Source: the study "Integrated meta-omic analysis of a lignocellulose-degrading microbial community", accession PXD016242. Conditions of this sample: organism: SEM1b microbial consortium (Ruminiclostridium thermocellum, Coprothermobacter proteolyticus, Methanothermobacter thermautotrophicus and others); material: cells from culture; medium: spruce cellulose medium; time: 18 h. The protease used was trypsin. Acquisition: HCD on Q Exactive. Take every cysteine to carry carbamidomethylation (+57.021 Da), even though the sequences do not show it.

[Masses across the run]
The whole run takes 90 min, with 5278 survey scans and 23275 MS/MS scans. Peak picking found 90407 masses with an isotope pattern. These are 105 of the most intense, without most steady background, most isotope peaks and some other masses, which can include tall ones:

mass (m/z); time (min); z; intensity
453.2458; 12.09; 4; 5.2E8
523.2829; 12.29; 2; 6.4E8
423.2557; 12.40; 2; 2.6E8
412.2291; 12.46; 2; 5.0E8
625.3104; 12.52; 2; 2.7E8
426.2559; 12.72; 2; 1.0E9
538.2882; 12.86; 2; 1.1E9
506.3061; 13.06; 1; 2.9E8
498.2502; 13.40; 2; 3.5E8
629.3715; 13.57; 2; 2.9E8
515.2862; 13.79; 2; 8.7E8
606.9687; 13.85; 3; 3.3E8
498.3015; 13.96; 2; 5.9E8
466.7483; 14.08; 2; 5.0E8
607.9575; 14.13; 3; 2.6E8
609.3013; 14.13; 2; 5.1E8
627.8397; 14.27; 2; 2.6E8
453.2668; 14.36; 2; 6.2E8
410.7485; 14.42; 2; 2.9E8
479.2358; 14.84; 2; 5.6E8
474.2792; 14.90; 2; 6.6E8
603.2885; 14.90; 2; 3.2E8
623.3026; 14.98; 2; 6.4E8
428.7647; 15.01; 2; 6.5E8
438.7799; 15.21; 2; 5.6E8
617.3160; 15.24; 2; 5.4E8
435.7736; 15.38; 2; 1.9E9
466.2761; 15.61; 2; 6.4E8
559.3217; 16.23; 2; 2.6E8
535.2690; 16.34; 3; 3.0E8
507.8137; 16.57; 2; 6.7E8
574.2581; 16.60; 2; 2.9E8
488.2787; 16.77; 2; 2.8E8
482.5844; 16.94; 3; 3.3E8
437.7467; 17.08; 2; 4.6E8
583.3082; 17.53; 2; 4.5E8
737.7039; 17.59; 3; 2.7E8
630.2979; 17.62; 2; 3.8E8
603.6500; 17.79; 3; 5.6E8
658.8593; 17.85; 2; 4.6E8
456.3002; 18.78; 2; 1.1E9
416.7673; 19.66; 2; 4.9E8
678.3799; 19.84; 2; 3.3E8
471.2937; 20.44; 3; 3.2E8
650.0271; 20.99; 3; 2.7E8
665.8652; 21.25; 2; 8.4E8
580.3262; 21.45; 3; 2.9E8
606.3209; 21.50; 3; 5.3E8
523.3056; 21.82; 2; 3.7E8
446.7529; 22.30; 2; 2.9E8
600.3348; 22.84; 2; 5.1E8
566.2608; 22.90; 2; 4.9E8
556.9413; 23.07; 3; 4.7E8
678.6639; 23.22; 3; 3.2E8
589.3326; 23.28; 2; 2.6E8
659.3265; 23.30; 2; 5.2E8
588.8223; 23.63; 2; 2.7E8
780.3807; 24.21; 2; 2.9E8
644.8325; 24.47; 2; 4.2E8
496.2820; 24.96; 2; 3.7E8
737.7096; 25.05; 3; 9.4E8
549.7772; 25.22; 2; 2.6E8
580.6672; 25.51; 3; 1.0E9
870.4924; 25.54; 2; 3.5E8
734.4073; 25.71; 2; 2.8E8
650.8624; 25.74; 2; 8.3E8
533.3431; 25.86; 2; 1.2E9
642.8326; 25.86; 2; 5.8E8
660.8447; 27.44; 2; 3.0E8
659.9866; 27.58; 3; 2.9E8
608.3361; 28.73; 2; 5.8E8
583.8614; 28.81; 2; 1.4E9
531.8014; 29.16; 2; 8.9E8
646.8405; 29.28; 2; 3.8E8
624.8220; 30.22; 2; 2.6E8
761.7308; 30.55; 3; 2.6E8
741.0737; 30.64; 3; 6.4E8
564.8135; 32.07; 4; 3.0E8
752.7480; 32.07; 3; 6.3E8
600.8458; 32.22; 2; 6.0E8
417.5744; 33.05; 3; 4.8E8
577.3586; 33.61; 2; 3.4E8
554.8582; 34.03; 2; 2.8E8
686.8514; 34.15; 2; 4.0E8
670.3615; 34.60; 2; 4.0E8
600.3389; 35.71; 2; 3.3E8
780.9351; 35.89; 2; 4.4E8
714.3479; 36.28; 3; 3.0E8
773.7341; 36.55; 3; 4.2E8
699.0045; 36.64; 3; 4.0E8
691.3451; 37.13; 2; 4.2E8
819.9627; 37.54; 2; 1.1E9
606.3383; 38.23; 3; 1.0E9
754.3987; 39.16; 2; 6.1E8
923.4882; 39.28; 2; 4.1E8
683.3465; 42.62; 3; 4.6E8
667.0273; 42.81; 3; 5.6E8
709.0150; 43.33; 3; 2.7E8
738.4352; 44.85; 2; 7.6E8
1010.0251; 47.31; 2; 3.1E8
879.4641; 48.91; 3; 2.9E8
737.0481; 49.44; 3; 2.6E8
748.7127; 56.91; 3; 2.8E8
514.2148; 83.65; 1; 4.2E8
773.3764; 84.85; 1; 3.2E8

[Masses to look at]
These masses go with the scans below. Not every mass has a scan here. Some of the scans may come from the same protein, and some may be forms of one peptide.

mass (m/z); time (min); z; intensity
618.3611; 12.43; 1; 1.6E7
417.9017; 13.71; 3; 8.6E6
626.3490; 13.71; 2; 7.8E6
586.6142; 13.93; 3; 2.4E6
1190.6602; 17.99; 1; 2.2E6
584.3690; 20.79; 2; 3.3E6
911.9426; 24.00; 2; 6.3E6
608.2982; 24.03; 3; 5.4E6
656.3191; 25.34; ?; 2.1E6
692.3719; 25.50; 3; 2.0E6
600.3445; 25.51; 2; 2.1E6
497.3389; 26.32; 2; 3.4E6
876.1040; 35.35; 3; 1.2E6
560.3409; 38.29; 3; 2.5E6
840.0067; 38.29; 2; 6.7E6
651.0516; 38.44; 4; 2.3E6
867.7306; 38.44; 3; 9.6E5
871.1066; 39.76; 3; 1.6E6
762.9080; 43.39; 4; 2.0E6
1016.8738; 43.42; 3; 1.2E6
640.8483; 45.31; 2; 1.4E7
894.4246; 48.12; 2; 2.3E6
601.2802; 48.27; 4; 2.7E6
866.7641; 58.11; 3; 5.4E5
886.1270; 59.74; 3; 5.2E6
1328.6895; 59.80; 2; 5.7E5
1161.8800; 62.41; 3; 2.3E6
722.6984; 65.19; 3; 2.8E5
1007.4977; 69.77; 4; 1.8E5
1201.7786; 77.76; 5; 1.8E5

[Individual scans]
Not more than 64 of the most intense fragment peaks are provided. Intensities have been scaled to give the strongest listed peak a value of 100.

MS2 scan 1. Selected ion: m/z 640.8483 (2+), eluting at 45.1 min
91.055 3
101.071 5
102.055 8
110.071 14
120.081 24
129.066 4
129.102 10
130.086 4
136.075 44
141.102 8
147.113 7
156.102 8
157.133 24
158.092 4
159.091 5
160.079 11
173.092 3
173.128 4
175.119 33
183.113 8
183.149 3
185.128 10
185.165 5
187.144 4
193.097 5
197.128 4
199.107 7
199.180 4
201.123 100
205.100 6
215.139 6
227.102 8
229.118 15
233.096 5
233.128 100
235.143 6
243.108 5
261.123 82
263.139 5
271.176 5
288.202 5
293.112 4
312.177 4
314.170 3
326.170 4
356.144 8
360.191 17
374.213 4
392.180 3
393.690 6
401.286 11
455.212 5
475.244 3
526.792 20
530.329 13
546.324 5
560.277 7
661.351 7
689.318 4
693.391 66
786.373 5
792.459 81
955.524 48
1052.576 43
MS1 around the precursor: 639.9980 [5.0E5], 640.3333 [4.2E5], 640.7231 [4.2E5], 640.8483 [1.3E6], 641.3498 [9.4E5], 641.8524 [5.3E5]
Annotation: y1 175.119 | y2 288.202 | y3 401.286 | y4 530.329 | y5 693.391 | y6 792.459 | y7 955.524 | y8 1052.576 | y8(2+) 526.792 | b2 229.118 | b3 326.170 | y1-NH3 158.092 | y2-NH3 271.176 | a2 201.123 | int PY-CO 233.128 | int YV-CO 235.143 | int PY 261.123 | int YV 263.139 | int YE 293.112 | int PYV 360.191 | int VYE 392.180 | imm E 102.055 | imm Y 136.075
Candidate sequences:
  DIPYVYEILR: 0.99
Protein: Tryptophan--tRNA ligase (trpS, L7VPR4, Thermoclostridium stercorarium)

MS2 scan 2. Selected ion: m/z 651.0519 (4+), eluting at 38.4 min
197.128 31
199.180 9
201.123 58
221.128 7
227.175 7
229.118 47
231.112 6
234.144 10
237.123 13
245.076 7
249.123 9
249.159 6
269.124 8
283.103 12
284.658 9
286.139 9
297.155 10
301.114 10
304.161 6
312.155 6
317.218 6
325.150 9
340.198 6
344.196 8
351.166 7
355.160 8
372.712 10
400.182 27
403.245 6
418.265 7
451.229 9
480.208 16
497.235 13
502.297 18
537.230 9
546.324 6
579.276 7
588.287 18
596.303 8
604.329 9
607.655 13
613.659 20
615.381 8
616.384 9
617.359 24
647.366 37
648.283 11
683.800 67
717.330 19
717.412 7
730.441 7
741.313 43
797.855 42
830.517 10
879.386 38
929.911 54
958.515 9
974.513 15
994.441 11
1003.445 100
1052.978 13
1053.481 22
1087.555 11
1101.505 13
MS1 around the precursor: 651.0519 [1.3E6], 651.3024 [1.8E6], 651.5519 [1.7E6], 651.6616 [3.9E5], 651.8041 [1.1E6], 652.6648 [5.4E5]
Annotation: y2 304.161 | y3 451.229 | y4 588.287 | y5 717.330 | y9(2+) 648.283 | y10(2+) 683.800 | y11(2+) 741.313 | y12(2+) 797.855 | y13(2+) 879.386 | y14(2+) 929.911 | y15(2+) 1003.445 | y16(2+) 1052.978 | y17(2+) 1101.505 | b2 229.118 | b3 286.139 | b4 400.182 | b5 497.235 | b6 596.303 | y15-H2O(2+) 994.441 | b5-NH3 480.208 | b6-NH3 579.276 | a2 201.123 | int PV 197.128 | int FT-CO 221.128 | int FT-H2O 231.112 | int DE 245.076 | int FT 249.123 | int GNP 269.124 | int EGN-H2O 283.103 | int EGN 301.114 | int PVF 344.196 | y16(2+) M+1 1053.481
Candidate sequences:
  VEGNPVFTYLDAFCRDEHFER: 0.99
Protein: Tryptophan--tRNA ligase (trpS, L7VPR4, Thermoclostridium stercorarium)

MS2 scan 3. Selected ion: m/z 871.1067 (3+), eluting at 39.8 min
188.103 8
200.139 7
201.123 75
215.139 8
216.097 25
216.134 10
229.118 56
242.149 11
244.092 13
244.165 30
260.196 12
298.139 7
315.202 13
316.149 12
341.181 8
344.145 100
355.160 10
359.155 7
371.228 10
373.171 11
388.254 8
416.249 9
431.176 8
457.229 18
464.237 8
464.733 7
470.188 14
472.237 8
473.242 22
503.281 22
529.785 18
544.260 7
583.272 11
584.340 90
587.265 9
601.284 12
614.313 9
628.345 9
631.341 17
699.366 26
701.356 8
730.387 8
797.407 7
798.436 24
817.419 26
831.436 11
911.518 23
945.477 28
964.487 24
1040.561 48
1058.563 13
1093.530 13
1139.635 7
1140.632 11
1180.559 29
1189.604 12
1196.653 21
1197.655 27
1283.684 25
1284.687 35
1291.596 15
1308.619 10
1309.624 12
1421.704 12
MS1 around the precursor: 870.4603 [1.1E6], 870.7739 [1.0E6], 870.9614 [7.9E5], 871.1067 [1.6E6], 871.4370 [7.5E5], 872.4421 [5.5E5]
Annotation: y2 260.196 | y3 388.254 | y4 503.281 | y5 631.341 | y6 817.419 | y7 964.487 | y8 1093.530 | y9 1180.559 | y10 1308.619 | y11 1421.704 | b2 216.097 | b8 831.436 | b9 945.477 | b9(2+) 473.242 | b10 1058.563 | b10(2+) 529.785 | b11 1189.604 | y3-NH3 371.228 | y5-NH3 614.313 | y10-NH3 1291.596 | b9-H2O(2+) 464.237 | b9-NH3(2+) 464.733 | b12-H2O 1284.687 | a2 188.103 | int PFGVNL 628.345 | y10 M+1 1309.624
Candidate sequences:
  NTSKPFGVNLMLQSEFWQDQIK at M+1: 0.99
Protein: Enoyl-(Acyl-carrier-protein) reductase II (COPRO5265_0249, B5Y770, Coprothermobacter proteolyticus)

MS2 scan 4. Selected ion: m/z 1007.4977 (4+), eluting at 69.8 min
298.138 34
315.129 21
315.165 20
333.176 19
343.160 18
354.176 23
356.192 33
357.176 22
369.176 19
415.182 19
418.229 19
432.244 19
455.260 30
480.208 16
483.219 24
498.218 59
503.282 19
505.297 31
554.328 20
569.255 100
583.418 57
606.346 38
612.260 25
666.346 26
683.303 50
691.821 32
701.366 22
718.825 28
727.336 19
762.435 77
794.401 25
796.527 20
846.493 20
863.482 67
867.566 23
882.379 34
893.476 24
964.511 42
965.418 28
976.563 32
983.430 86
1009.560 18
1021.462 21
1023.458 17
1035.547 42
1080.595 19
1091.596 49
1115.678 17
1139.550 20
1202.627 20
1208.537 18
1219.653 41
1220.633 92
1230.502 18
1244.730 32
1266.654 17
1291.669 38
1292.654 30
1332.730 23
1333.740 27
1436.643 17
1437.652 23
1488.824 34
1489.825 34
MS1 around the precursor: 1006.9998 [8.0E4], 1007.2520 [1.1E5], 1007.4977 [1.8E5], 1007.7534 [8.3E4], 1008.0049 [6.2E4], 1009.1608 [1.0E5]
Annotation: no ion series assigned
Candidate sequences: unknown

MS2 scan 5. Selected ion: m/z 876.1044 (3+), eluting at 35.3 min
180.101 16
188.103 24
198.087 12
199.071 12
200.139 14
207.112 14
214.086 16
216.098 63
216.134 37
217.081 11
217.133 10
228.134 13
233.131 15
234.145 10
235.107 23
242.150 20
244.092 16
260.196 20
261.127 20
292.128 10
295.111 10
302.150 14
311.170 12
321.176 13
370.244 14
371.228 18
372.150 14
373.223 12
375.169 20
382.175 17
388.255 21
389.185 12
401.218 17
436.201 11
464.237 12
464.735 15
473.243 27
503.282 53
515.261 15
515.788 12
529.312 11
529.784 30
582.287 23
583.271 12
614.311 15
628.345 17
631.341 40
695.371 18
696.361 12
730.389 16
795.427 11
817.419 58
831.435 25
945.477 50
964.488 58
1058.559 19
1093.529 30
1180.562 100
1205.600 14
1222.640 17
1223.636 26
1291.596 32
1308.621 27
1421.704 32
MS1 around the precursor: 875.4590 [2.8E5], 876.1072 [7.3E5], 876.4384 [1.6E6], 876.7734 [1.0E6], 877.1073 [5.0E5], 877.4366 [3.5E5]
Annotation: y2 260.196 | y3 388.255 | y4 503.282 | y5 631.341 | y6 817.419 | y7 964.488 | y8 1093.529 | y9 1180.562 | y10 1308.621 | y11 1421.704 | b2 216.098 | b8 831.435 | b9 945.477 | b9(2+) 473.243 | b10 1058.559 | b10(2+) 529.784 | b11 1205.600 | y3-H2O 370.244 | y3-NH3 371.228 | y5-NH3 614.311 | y10-NH3 1291.596 | b2-H2O 198.087 | b2-NH3 199.071 | b4-H2O(2+) 207.112 | b9-H2O(2+) 464.237 | a2 188.103 | int NL-CO 200.139 | int SK 216.134 | int SE 217.081 | int NL 228.134 | int LM[Oxidation]-CO 233.131 | int LQ 242.150 | int QD 244.092 | int LM[Oxidation] 261.127 | int PFG 302.150 | int QDQ 372.150 | int KPF 373.223 | int NLM[Oxidation] 375.169 | int M[Oxidation]LQ 389.185 | int PFGV 401.218 | int PFGVN 515.261 | int PFGVNL 628.345
Candidate sequences:
  NTSKPFGVNLM[Oxidation]LQSEFWQDQIK: 0.99
Protein: Enoyl-(Acyl-carrier-protein) reductase II (COPRO5265_0249, B5Y770, Coprothermobacter proteolyticus)

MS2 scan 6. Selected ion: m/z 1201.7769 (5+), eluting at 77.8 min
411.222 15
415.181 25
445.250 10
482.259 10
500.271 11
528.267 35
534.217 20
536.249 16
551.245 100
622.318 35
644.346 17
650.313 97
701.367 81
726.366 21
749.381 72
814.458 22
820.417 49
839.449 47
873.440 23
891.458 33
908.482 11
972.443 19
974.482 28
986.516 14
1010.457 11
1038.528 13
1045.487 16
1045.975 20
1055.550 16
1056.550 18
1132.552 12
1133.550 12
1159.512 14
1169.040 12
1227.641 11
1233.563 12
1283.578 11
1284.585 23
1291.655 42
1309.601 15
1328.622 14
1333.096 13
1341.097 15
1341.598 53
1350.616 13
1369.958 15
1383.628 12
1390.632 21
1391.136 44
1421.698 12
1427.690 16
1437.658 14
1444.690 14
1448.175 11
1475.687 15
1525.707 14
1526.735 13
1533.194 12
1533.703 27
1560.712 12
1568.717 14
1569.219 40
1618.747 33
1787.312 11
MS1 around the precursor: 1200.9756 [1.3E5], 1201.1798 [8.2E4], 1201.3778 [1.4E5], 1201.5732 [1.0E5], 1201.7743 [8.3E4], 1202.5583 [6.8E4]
Annotation: no ion series assigned
Candidate sequences: unassigned

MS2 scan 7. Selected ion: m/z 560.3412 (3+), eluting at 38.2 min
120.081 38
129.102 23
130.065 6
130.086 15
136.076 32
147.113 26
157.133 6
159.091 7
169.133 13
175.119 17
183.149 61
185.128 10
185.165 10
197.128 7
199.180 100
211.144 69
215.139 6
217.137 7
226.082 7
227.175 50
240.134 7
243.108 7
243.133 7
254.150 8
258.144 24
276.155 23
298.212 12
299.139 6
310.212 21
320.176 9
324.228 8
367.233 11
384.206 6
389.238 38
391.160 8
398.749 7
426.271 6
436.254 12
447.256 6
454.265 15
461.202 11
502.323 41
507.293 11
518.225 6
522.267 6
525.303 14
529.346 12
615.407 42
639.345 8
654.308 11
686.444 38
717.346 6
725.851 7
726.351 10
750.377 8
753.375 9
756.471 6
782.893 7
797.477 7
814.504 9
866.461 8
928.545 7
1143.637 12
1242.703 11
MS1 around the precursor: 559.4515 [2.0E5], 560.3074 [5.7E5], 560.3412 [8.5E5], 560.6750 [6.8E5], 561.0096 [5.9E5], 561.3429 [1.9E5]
Annotation: y1 147.113 | y2 276.155 | y3 389.238 | y4 502.323 | y5 615.407 | y6 686.444 | y7 814.504 | y8 928.545 | y11 1143.637 | y12 1242.703 | b2 227.175 | b3 324.228 | y1-H2O 129.102 | y1-NH3 130.086 | y2-H2O 258.144 | y7-NH3 797.477 | y7-H2O(2+) 398.749 | a2 199.180 | int AL-CO 157.133 | int LP-CO 183.149 | int AL 185.128 | int LP 211.144 | int LE-CO 215.139 | int NQ 243.108 | int LE 243.133 | int ALL 298.212 | int PLV 310.212 | int PLVG 367.233 | int QALL 426.271 | int PLVGS 454.265 | int PLVGSA 525.303
Candidate sequences:
  ILPLVGSANQALLLEK: 0.99
Protein: Enoyl-(Acyl-carrier-protein) reductase II (COPRO5265_0249, B5Y770, Coprothermobacter proteolyticus)

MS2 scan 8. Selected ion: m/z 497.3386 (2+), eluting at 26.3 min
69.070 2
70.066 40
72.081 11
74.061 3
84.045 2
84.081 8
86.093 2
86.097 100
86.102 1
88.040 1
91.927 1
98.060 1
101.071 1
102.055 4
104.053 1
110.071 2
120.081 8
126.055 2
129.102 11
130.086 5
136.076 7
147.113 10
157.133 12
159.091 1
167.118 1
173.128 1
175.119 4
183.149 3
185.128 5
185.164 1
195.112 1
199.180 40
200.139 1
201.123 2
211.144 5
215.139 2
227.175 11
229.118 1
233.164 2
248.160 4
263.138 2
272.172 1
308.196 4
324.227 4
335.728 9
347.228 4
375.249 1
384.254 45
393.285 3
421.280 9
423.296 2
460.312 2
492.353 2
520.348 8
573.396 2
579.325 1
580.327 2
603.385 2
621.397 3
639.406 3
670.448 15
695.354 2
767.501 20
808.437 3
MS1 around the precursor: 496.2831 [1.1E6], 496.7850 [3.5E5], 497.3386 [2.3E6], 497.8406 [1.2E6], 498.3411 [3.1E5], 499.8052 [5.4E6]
Annotation: y1 147.113 | y2 248.160 | y3 347.228 | y4 460.312 | y5 573.396 | y6 670.448 | y6(2+) 335.728 | y7 767.501 | y7(2+) 384.254 | b2 227.175 | b3 324.227 | b4 421.280 | y1-H2O 129.102 | y1-NH3 130.086 | y7-H2O(2+) 375.249 | a2 199.180 | a4 393.285 | int PP-CO 167.118 | int VT-CO 173.128 | int LP-CO 183.149 | int PP 195.112 | int VT 201.123 | int LP 211.144 | int LPP 308.196 | int PLIV 423.296 | int PPLIV 520.348 | int PPLIVT 621.397 | imm P 70.066 | imm V 72.081 | imm T 74.061 | imm K-NH3 84.081 | imm L/I 86.097
Candidate sequences:
  ILPPLIVTK: 0.99
Protein: Acetylornithine aminotransferase (argD, L7VMG8, Thermoclostridium stercorarium)

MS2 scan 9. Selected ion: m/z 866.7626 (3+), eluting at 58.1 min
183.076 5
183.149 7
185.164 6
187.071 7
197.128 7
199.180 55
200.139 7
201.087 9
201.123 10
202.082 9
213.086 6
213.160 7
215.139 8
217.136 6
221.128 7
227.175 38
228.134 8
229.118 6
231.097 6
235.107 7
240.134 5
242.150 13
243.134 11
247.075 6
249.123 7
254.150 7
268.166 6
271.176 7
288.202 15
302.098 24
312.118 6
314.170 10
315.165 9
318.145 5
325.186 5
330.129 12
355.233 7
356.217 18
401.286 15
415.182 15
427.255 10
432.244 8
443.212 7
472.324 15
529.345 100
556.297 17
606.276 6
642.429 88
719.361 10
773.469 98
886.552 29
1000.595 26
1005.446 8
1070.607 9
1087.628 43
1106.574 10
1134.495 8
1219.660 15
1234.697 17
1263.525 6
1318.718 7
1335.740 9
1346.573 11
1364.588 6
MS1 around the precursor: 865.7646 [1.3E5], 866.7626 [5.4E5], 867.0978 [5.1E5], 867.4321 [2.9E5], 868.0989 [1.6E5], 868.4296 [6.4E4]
Annotation: y2 288.202 | y3 401.286 | y4 472.324 | y5 529.345 | y6 642.429 | y7 773.469 | y8 886.552 | y9 1000.595 | y10 1087.628 | y11 1234.697 | y12 1335.740 | b2 227.175 | b3 356.217 | b4 427.255 | b5 556.297 | b6 719.361 | b9 1005.446 | b10 1134.495 | b11 1263.525 | b12 1364.588 | y2-NH3 271.176 | y10-NH3 1070.607 | y12-NH3 1318.718 | b12-H2O 1346.573 | a2 199.180 | int EA-H2O 183.076 | int NL-CO 200.139 | int EA 201.087 | int SN 202.082 | int ET-H2O 213.086 | int IE-CO 215.139 | int TF-CO 221.128 | int NL 228.134 | int ET 231.097 | int FS 235.107 | int LGA 242.150 | int IE 243.134 | int TF 249.123 | int GDE 302.098 | int EAE-H2O 312.118 | int IEA 314.170 | int SNL 315.165 | int EAE 330.129 | int LGAL 355.233 | int IEAE 443.212
Candidate sequences:
  LIEAEYNGDEETFSNLMLGALIR: 0.99
Protein: Enoyl-(Acyl-carrier-protein) reductase II (COPRO5265_0249, B5Y770, Coprothermobacter proteolyticus)

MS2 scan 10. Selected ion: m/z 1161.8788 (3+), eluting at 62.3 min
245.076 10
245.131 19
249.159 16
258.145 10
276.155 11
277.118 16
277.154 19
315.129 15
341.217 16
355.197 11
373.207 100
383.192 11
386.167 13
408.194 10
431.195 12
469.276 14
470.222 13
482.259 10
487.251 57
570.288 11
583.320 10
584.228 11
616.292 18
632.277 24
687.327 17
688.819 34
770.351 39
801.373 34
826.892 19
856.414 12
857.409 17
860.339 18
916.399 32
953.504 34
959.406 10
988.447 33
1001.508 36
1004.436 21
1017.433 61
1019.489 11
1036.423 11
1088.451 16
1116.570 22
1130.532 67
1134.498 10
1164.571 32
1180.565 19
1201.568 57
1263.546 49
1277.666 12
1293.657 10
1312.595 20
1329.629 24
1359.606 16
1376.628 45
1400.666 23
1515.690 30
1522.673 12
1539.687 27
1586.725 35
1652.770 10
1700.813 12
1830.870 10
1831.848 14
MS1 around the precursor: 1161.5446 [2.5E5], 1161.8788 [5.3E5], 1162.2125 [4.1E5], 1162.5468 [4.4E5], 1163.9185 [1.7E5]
Annotation: y2 276.155 | y3 373.207 | y4 487.251 | y5 616.292 | y6 687.327 | y7 801.373 | y8 916.399 | y10 1130.532 | y11 1201.568 | y12 1329.629 | y13 1400.666 | y14 1515.690 | y15 1586.725 | y2-H2O 258.145 | y3-H2O 355.197 | y4-NH3 470.222 | y12-NH3 1312.595 | int DE 245.076 | int IM 245.131 | int IY-CO 249.159 | int EF 277.118 | int IY 277.154 | int DAQ 315.129 | int ADAQ 386.167 | int YIM 408.194 | int MIAD 431.195
Candidate sequences:
  IQLQN[Deamidated]SGEFDEIYIMIADAQALTDNAENPEK at M+2: 0.50
  IQ[Deamidated]LQNSGEFDEIYIMIADAQALTDNAENPEK at M+2: 0.20
  IQLQ[Deamidated]NSGEFDEIYIMIADAQALTDNAENPEK at M+2: 0.10
  IQLQNSGEFDEIYIMIADAQALTDNAENPEK at M+3: 0.10
Deamidation and a 13C precursor both add about 1 Da.
Protein: Tryptophan--tRNA ligase (trpS, L7VPR4, Thermoclostridium stercorarium)

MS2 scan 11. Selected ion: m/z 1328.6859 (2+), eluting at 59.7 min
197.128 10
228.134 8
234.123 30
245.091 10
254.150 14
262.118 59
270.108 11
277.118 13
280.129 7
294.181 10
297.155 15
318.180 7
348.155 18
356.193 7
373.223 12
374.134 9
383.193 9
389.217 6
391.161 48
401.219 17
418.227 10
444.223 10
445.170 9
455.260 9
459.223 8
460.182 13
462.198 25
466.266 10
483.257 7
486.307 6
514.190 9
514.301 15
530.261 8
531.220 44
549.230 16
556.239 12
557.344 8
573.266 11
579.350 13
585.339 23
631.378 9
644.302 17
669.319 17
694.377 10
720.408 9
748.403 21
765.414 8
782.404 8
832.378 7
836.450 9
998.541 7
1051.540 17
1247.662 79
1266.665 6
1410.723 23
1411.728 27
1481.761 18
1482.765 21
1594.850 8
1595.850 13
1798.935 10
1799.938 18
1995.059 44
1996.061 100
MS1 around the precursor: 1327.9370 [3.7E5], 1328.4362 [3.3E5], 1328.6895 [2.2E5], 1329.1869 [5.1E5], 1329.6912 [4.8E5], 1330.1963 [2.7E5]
Annotation: y2 294.181 | y4 466.266 | y5 579.350 | y6 694.377 | y7 765.414 | y8 836.450 | y10 1051.540 | y12 1247.662 | y13 1410.723 | y14 1481.761 | y15 1594.850 | y17 1798.935 | y19 1995.059 | b2 262.118 | b3 391.161 | b4 462.198 | b5 549.230 | b2-NH3 245.091 | b3-NH3 374.134 | b4-NH3 445.170 | b5-H2O 531.220 | b6-H2O 644.302 | a2 234.123 | int PV 197.128 | int PVG 254.150 | int FE 277.118 | int GFL 318.180 | int FEA 348.155 | int GFLA 389.217 | int PVGF 401.219 | int PVSQA 483.257 | int PVGFL 514.301 | int PVGFLA 585.339 | y13 M+1 1411.728 | y14 M+1 1482.765 | y15 M+1 1595.850 | y17 M+1 1799.938 | y19 M+1 1996.061
Candidate sequences:
  NFEASIPVGFLAYPVSQAADITAFK: 0.99
Protein: Tryptophan--tRNA ligase (trpS, L7VPR4, Thermoclostridium stercorarium)

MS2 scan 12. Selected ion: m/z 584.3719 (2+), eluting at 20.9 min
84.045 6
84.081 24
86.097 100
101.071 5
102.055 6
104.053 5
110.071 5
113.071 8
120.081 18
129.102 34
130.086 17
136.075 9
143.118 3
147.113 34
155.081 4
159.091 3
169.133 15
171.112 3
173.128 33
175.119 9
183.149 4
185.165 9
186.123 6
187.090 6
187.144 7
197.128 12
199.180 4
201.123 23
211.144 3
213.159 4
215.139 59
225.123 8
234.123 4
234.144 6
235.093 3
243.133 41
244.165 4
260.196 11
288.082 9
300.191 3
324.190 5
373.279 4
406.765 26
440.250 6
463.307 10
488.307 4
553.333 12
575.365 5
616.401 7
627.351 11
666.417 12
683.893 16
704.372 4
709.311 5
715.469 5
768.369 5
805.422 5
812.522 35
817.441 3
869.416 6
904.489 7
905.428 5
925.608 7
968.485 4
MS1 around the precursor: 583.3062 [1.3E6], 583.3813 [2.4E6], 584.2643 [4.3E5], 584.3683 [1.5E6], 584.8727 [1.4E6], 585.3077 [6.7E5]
Annotation: y1 147.113 | y2 260.196 | y3 373.279 | y4 488.307 | y5 616.401 | y6 715.469 | y7 812.522 | y7(2+) 406.765 | y8 925.608 | y8(2+) 463.307 | b2 243.133 | y1-H2O 129.102 | y1-NH3 130.086 | y5-NH3(2+) 300.191 | b2-H2O 225.123 | a1 102.055 | a2 215.139 | prec-H2O(2+) 575.365 | int PV-CO 169.133 | int LP-CO 183.149 | int PV 197.128 | int LP 211.144 | int PVKD 440.250 | int PVKDI 553.333 | int PVKDII 666.417 | imm E-H2O 84.045 | imm K-NH3 84.081 | imm L/I 86.097
Candidate sequences:
  EILPVKDIIK: 0.99
Protein: Enoyl-(Acyl-carrier-protein) reductase II (COPRO5265_0249, B5Y770, Coprothermobacter proteolyticus)

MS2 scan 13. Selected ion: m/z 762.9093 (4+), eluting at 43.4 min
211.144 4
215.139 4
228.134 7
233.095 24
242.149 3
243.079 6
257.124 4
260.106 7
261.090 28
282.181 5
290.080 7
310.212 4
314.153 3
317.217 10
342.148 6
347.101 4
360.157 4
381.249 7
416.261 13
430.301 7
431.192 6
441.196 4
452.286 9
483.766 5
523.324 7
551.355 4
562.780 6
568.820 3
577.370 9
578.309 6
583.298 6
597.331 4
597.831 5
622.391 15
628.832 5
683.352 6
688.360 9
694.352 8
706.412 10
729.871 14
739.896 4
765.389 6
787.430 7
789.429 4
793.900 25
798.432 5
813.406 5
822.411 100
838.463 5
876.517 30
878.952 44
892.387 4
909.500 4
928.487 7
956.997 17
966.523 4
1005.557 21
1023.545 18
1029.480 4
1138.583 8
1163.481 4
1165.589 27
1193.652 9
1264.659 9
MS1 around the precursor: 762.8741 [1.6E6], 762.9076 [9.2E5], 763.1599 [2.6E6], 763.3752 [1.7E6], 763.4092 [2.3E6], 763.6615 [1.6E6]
Annotation: y3 416.261 | y9(2+) 578.309 | y10(2+) 628.832 | y11(2+) 694.352 | y12(2+) 729.871 | y13(2+) 765.389 | y14(2+) 793.900 | y15(2+) 822.411 | y16(2+) 878.952 | y17(2+) 928.487 | y18(2+) 956.997 | b3 282.181 | b4 381.249 | b5 452.286 | b6 523.324 | b7 622.391 | b9 838.463 | b10 909.500 | b11 966.523 | b12 1023.545 | b14 1193.652 | y9-NH3 1138.583 | y15-H2O(2+) 813.406 | int PL 211.144 | int GGL 228.134 | int MT 233.095 | int QI 242.149 | int GGAA 257.124 | int PLV 310.212 | int PLVAAV 551.355
Candidate sequences:
  APLVAAVSEAGGLGVLGGAAMTPEELRDQIR: 0.98
Protein: Enoyl-(Acyl-carrier-protein) reductase II (COPRO5265_0249, B5Y770, Coprothermobacter proteolyticus)
Likely co-fragmented peptide: EMVCEGLEFLGIK/2 at m/z 762.88, with b2 261.090 | y3 317.217 | b3 360.157 | y4 430.301 | y5 577.370 | y6 706.412 | y8 876.517 | y9 1005.557 | y10 1165.589 | y11 1264.659

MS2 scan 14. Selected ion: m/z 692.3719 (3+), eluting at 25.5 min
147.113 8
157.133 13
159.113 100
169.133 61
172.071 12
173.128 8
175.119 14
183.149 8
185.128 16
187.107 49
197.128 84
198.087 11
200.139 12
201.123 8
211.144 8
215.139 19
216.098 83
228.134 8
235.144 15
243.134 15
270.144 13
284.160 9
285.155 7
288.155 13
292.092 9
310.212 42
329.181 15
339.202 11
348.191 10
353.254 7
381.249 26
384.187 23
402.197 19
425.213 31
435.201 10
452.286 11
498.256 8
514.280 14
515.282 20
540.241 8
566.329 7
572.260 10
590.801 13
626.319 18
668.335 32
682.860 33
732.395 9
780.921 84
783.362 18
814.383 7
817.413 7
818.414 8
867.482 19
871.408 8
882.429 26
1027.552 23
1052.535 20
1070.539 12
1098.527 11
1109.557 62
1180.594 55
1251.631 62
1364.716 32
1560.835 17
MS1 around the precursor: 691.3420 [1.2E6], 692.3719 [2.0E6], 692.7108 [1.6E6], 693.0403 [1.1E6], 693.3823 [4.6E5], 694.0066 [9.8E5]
Annotation: y1 175.119 | y3 425.213 | y4 540.241 | y5 668.335 | y6 783.362 | y7 882.429 | y8(2+) 498.256 | y9 1052.535 | y10 1109.557 | y11 1180.594 | y11(2+) 590.801 | y12 1251.631 | y12(2+) 626.319 | y13 1364.716 | y13(2+) 682.860 | y14(2+) 732.395 | y15 1560.835 | y15(2+) 780.921 | b2 187.107 | b3 288.155 | b4 402.197 | b5 515.282 | b3-H2O 270.144 | b4-H2O 384.187 | a2 159.113 | int IA-CO 157.133 | int PV-CO 169.133 | int VT-CO 173.128 | int IP-CO 183.149 | int IA 185.128 | int PV 197.128 | int TN-H2O 198.087 | int NI-CO 200.139 | int VT 201.123 | int IP 211.144 | int TN 216.098 | int NI 228.134 | int IPV 310.212 | int TNI 329.181 | int PVIA 381.249 | int PVIAA 452.286
Candidate sequences:
  SVTNIPVIAAGGIVDKDSYR: 0.90
Protein: Enoyl-(Acyl-carrier-protein) reductase II (COPRO5265_0249, B5Y770, Coprothermobacter proteolyticus)

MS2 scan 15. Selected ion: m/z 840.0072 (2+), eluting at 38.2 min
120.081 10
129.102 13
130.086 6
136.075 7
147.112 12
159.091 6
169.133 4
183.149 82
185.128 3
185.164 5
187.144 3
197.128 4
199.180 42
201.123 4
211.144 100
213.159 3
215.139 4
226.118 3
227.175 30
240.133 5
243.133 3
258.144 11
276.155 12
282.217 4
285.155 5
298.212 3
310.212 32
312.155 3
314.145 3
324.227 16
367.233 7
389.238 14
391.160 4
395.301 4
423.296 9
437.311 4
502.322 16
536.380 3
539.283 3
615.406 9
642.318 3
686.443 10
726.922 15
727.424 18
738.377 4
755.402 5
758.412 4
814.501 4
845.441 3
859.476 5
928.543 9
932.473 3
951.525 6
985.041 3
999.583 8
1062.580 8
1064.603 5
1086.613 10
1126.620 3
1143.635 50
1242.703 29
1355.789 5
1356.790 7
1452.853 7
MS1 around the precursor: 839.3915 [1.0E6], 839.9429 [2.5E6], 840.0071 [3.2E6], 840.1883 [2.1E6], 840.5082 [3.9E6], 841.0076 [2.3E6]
Same neutral mass as scan 7, at another charge and at about the same time. Recurring here: that scan's y3, y4, y5, y6, y7, y8, y11 and y12.
Annotation: y1 147.112 | y2 276.155 | y3 389.238 | y4 502.322 | y5 615.406 | y6 686.443 | y7 814.501 | y8 928.543 | y9 999.583 | y10 1086.613 | y11 1143.635 | y12 1242.703 | y13 1355.789 | y14(2+) 726.922 | b2 227.175 | b3 324.227 | b4 437.311 | b5 536.380 | b11 1064.603 | y1-H2O 129.102 | y1-NH3 130.086 | y2-H2O 258.144 | a2 199.180 | int LP-CO 183.149 | int AL 185.128 | int LV-CO 185.164 | int LP 211.144 | int LV 213.159 | int LE-CO 215.139 | int LE 243.133 | int ALL 298.212 | int PLV 310.212 | int ANQ 314.145 | int PLVG 367.233 | int LPLV 423.296 | y14(2+) M+1 727.424 | y13 M+1 1356.790
Candidate sequences:
  ILPLVGSANQALLLEK: 0.99
Protein: Enoyl-(Acyl-carrier-protein) reductase II (COPRO5265_0249, B5Y770, Coprothermobacter proteolyticus)

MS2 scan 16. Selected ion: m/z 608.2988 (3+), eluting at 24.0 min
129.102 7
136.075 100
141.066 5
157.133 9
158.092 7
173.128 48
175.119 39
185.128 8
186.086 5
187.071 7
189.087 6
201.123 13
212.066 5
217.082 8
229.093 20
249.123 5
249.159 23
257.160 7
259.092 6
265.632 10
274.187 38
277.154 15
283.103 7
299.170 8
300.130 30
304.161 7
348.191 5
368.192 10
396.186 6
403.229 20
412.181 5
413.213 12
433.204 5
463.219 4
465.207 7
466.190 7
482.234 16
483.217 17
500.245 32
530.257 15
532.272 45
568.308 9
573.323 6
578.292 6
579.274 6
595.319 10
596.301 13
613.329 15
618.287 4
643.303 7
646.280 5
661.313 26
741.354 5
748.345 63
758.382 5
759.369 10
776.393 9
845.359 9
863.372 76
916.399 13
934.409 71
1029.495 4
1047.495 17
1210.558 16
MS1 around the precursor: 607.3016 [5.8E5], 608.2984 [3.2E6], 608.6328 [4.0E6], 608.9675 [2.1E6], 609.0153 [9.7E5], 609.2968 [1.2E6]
Annotation: y1 175.119 | y2 274.187 | y3 403.229 | y4 532.272 | y5 661.313 | y6 748.345 | y7 863.372 | y8 934.409 | y9 1047.495 | y10 1210.558 | b2 201.123 | b5 500.245 | b6 613.329 | b7 776.393 | y1-NH3 158.092 | y2-NH3 257.160 | y5-H2O 643.303 | y7-H2O 845.359 | y8-H2O 916.399 | b4-NH3 412.181 | b5-H2O 482.234 | b5-NH3 483.217 | b6-H2O 595.319 | b6-NH3 596.301 | b7-H2O 758.382 | b7-NH3 759.369 | a2 173.128 | int AI-CO 157.133 | int AI 185.128 | int NA 186.086 | int AD 187.071 | int SE-CO 189.087 | int SE 217.082 | int NN 229.093 | int IY-CO 249.159 | int EE 259.092 | int IY 277.154 | int NAI 299.170 | int NNA 300.130 | int AIY 348.191 | int LNNA 413.213 | int YLAD 463.219 | imm Y 136.075
Candidate sequences:
  SLNNAIYLADSEEEVR: 0.99
Protein: Tryptophan--tRNA ligase (trpS, L7VPR4, Thermoclostridium stercorarium)

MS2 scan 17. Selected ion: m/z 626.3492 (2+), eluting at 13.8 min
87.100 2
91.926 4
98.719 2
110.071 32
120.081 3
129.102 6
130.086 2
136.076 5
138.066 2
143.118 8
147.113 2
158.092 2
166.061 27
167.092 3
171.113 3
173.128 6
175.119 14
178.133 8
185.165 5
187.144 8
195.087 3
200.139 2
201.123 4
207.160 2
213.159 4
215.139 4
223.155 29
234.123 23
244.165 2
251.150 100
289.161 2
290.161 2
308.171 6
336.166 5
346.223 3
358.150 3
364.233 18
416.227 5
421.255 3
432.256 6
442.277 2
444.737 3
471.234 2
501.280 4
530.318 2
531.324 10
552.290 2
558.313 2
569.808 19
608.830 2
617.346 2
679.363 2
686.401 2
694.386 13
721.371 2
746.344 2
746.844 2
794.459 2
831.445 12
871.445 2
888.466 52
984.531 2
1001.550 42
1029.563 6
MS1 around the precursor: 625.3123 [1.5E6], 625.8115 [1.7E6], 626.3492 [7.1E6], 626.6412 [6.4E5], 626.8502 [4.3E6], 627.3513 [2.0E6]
Annotation: y1 175.119 | y4 432.256 | y5 531.324 | y6 694.386 | y7 831.445 | y7(2+) 416.227 | y8 888.466 | y8(2+) 444.737 | y9 1001.550 | y9(2+) 501.280 | y10(2+) 569.808 | b2 251.150 | b3 364.233 | b4 421.255 | b5 558.313 | b6 721.371 | y1-NH3 158.092 | y8-NH3 871.445 | y9-NH3 984.531 | b3-H2O 346.223 | a2 223.155 | a5 530.318 | prec-H2O(2+) 617.346 | int IG-CO 143.118 | int GH-CO 167.092 | int IG 171.113 | int SL-CO 173.128 | int GH 195.087 | int SL 201.123 | int HIG 308.171 | int GHY 358.150 | int IGHY 471.234 | imm H 110.071 | imm Y 136.076
Candidate sequences:
  LHIGHYVGSLR: 0.99
Protein: Tryptophan--tRNA ligase (trpS, L7VPR4, Thermoclostridium stercorarium)

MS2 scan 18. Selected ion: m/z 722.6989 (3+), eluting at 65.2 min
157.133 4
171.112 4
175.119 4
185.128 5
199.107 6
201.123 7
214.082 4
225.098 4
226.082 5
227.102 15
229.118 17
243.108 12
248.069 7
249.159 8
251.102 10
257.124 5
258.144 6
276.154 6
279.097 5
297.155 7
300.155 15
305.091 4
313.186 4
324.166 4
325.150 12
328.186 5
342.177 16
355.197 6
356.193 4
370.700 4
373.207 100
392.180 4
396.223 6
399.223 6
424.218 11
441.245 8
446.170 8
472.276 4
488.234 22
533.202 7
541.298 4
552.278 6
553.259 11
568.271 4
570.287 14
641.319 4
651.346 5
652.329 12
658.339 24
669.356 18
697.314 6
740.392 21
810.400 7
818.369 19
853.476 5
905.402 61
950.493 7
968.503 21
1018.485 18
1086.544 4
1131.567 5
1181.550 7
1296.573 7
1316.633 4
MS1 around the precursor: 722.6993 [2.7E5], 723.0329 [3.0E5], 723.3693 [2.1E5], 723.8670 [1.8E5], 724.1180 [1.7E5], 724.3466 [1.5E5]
Annotation: y2 276.154 | y3 373.207 | y4 488.234 | y6 658.339 | y7 818.369 | y8 905.402 | y9 1018.485 | y10 1181.550 | y11 1296.573 | b2 243.108 | b3 356.193 | y2-H2O 258.144 | y3-H2O 355.197 | b2-H2O 225.098 | b2-NH3 226.082 | int AL-CO 157.133 | int VA 171.112 | int AL 185.128 | int PE-CO 199.107 | int LS 201.123 | int PE 227.102 | int VE 229.118 | int SC 248.069 | int DY-CO 251.102 | int DY 279.097 | int EVA 300.155 | int SCG 305.091 | int VEV 328.186 | int LDY 392.180 | int VEVA 399.223 | int CGID 446.170
Candidate sequences:
  QNIVEVALDYLSCGIDPEK at M+3: 0.99
Protein: Tryptophan--tRNA ligase (trpS, L7VPR4, Thermoclostridium stercorarium)

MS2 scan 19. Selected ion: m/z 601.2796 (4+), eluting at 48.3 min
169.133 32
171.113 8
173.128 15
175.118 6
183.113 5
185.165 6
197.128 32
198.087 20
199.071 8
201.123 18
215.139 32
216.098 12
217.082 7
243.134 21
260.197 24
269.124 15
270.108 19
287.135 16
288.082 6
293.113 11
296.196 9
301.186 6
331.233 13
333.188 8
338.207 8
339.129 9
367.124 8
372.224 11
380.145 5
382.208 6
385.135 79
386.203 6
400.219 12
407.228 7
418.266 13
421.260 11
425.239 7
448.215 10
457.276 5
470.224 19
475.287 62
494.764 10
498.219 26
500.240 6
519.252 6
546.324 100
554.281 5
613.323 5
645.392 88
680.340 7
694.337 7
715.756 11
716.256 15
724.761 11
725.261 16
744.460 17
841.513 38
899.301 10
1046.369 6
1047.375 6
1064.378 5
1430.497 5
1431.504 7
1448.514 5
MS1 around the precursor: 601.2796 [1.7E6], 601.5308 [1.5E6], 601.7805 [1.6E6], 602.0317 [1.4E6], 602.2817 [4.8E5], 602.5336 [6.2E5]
Annotation: no ion series assigned
Candidate sequences: unknown

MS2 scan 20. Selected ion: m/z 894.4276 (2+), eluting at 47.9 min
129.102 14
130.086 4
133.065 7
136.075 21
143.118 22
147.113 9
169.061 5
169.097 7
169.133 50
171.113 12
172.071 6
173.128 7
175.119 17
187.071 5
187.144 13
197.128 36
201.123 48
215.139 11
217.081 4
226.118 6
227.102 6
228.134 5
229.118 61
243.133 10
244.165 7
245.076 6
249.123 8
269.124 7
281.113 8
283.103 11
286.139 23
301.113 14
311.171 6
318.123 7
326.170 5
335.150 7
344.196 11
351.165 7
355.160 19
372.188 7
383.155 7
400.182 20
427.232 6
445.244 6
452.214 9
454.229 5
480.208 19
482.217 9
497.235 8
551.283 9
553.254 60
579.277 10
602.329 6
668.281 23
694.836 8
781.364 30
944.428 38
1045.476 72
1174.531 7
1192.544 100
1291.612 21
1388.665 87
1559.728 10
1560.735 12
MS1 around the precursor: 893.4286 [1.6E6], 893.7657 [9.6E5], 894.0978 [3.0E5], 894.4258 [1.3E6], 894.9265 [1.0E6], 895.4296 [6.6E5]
Relative to scan 2, this peptide measures about 813.34 Da lighter. Recurring here: scan 2's b2, b3, b4 and b5. Moved by the same mass, divided by the ion's charge: scan 2's y17(2+) to 694.836 (y11(2+) here).
Annotation: y1 175.119 | y2 335.150 | y3 482.217 | y4 553.254 | y5 668.281 | y6 781.364 | y7 944.428 | y8 1045.476 | y9 1192.544 | y10 1291.612 | y11 1388.665 | y11(2+) 694.836 | y13 1559.728 | b2 229.118 | b3 286.139 | b4 400.182 | b5 497.235 | y2-NH3 318.123 | y9-H2O 1174.531 | b4-NH3 383.155 | b5-NH3 480.208 | b6-NH3 579.277 | a2 201.123 | a4 372.188 | int EG-H2O 169.061 | int PV-CO 169.133 | int GN 172.071 | int EG 187.071 | int PV 197.128 | int FT 249.123 | int GNP 269.124 | int EGN-H2O 283.103 | int EGN 301.113 | int NPV 311.171 | int PVF 344.196 | int PVFT 445.244 | imm Y 136.075 | y13 M+1 1560.735
Candidate sequences:
  VEGNPVFTYLDAFCR: 0.99
Protein: Tryptophan--tRNA ligase (trpS, L7VPR4, Thermoclostridium stercorarium)

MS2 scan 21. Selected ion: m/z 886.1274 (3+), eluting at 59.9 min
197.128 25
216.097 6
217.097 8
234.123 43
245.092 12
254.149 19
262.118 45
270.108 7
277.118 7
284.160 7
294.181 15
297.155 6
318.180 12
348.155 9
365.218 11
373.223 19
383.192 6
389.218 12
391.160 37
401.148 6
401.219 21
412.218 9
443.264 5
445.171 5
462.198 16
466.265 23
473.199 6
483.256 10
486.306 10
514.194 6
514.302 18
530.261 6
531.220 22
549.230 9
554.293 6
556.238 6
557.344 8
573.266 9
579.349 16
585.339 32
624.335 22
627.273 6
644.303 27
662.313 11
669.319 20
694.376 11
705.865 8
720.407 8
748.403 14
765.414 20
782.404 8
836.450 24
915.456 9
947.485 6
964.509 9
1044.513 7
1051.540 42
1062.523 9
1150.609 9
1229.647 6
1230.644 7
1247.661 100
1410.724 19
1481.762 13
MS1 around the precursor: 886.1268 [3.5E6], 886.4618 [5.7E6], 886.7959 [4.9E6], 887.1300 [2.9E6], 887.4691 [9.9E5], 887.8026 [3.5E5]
Same neutral mass as scan 11, in a different charge state and at about the same time. Shared peaks include scan 11's y5, y6, y7, y8, y10, y12, y13 and y14.
Annotation: y2 294.181 | y3 365.218 | y4 466.265 | y5 579.349 | y6 694.376 | y7 765.414 | y8 836.450 | y9 964.509 | y10 1051.540 | y11 1150.609 | y12 1247.661 | y12(2+) 624.335 | y13 1410.724 | y13(2+) 705.865 | y14 1481.762 | b2 262.118 | b3 391.160 | b4 462.198 | b5 549.230 | b6 662.313 | b9 915.456 | b10 1062.523 | y9-NH3 947.485 | y12-H2O 1229.647 | y12-NH3 1230.644 | b2-NH3 245.092 | b4-NH3 445.171 | b5-H2O 531.220 | b6-H2O 644.303 | b10-H2O 1044.513 | a2 234.123 | int PV 197.128 | int SQ 216.097 | int PVG 254.149 | int FE 277.118 | int PVS 284.160 | int GFL 318.180 | int FEA 348.155 | int GFLA 389.218 | int PVGF 401.219 | int PVSQ 412.218 | int PVSQA 483.256 | int PVGFL 514.302 | int PVSQAA 554.293 | int PVGFLA 585.339
Candidate sequences:
  NFEASIPVGFLAYPVSQAADITAFK: 0.99
Protein: Tryptophan--tRNA ligase (trpS, L7VPR4, Thermoclostridium stercorarium)

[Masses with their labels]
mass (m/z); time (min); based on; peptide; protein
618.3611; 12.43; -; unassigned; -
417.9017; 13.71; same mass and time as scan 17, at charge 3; LHIGHYVGSLR; trpS
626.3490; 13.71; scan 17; LHIGHYVGSLR; trpS
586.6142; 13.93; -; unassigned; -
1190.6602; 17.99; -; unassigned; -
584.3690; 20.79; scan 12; EILPVKDIIK; Enoyl-(Acyl-carrier-protein) reductase II (B5Y770)
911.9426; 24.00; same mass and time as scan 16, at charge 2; SLNNAIYLADSEEEVR; trpS
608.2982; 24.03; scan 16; SLNNAIYLADSEEEVR; trpS
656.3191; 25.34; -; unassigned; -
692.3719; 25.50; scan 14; SVTNIPVIAAGGIVDKDSYR; Enoyl-(Acyl-carrier-protein) reductase II (B5Y770)
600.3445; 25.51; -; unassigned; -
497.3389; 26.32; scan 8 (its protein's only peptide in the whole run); ILPPLIVTK; argD (rests on one peptide)
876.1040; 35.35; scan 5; NTSKPFGVNLM[Oxidation]LQSEFWQDQIK; Enoyl-(Acyl-carrier-protein) reductase II (B5Y770)
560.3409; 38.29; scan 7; ILPLVGSANQALLLEK; Enoyl-(Acyl-carrier-protein) reductase II (B5Y770)
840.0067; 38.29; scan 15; ILPLVGSANQALLLEK; Enoyl-(Acyl-carrier-protein) reductase II (B5Y770)
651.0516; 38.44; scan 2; VEGNPVFTYLDAFCRDEHFER; trpS
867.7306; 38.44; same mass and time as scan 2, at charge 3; VEGNPVFTYLDAFCRDEHFER; trpS
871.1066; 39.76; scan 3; NTSKPFGVNLMLQSEFWQDQIK at M+1; Enoyl-(Acyl-carrier-protein) reductase II (B5Y770)
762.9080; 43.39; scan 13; APLVAAVSEAGGLGVLGGAAMTPEELRDQIR; Enoyl-(Acyl-carrier-protein) reductase II (B5Y770)
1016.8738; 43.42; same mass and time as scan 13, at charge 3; APLVAAVSEAGGLGVLGGAAMTPEELRDQIR; Enoyl-(Acyl-carrier-protein) reductase II (B5Y770)
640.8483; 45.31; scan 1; DIPYVYEILR; trpS
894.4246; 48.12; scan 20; VEGNPVFTYLDAFCR; trpS
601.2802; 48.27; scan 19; unassigned; -
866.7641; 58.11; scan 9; LIEAEYNGDEETFSNLMLGALIR; Enoyl-(Acyl-carrier-protein) reductase II (B5Y770)
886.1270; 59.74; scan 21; NFEASIPVGFLAYPVSQAADITAFK; trpS
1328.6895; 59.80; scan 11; NFEASIPVGFLAYPVSQAADITAFK; trpS
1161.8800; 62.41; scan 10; IQLQN[Deamidated]SGEFDEIYIMIADAQALTDNAENPEK at M+2 (uncertain); trpS
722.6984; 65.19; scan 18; QNIVEVALDYLSCGIDPEK at M+3; trpS
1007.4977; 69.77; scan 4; unassigned; -
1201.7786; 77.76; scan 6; unassigned; -

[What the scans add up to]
- Scans 1, 2, 10, 11, 16, 17, 18, 20 and 21: 8 peptides of Tryptophan--tRNA ligase (trpS, L7VPR4, Thermoclostridium stercorarium). These scans cover residues 15-25, 28-58, 61-79, 121-145, 205-220, 241-261 and 311-320 of its 361 residues.
- Scans 3, 5, 7, 9, 12, 13, 14 and 15: 6 peptides of Enoyl-(Acyl-carrier-protein) reductase II (COPRO5265_0249, B5Y770, Coprothermobacter proteolyticus). These scans cover residues 25-55, 60-81, 112-127, 159-178, 240-262 and 284-293 of its 297 residues.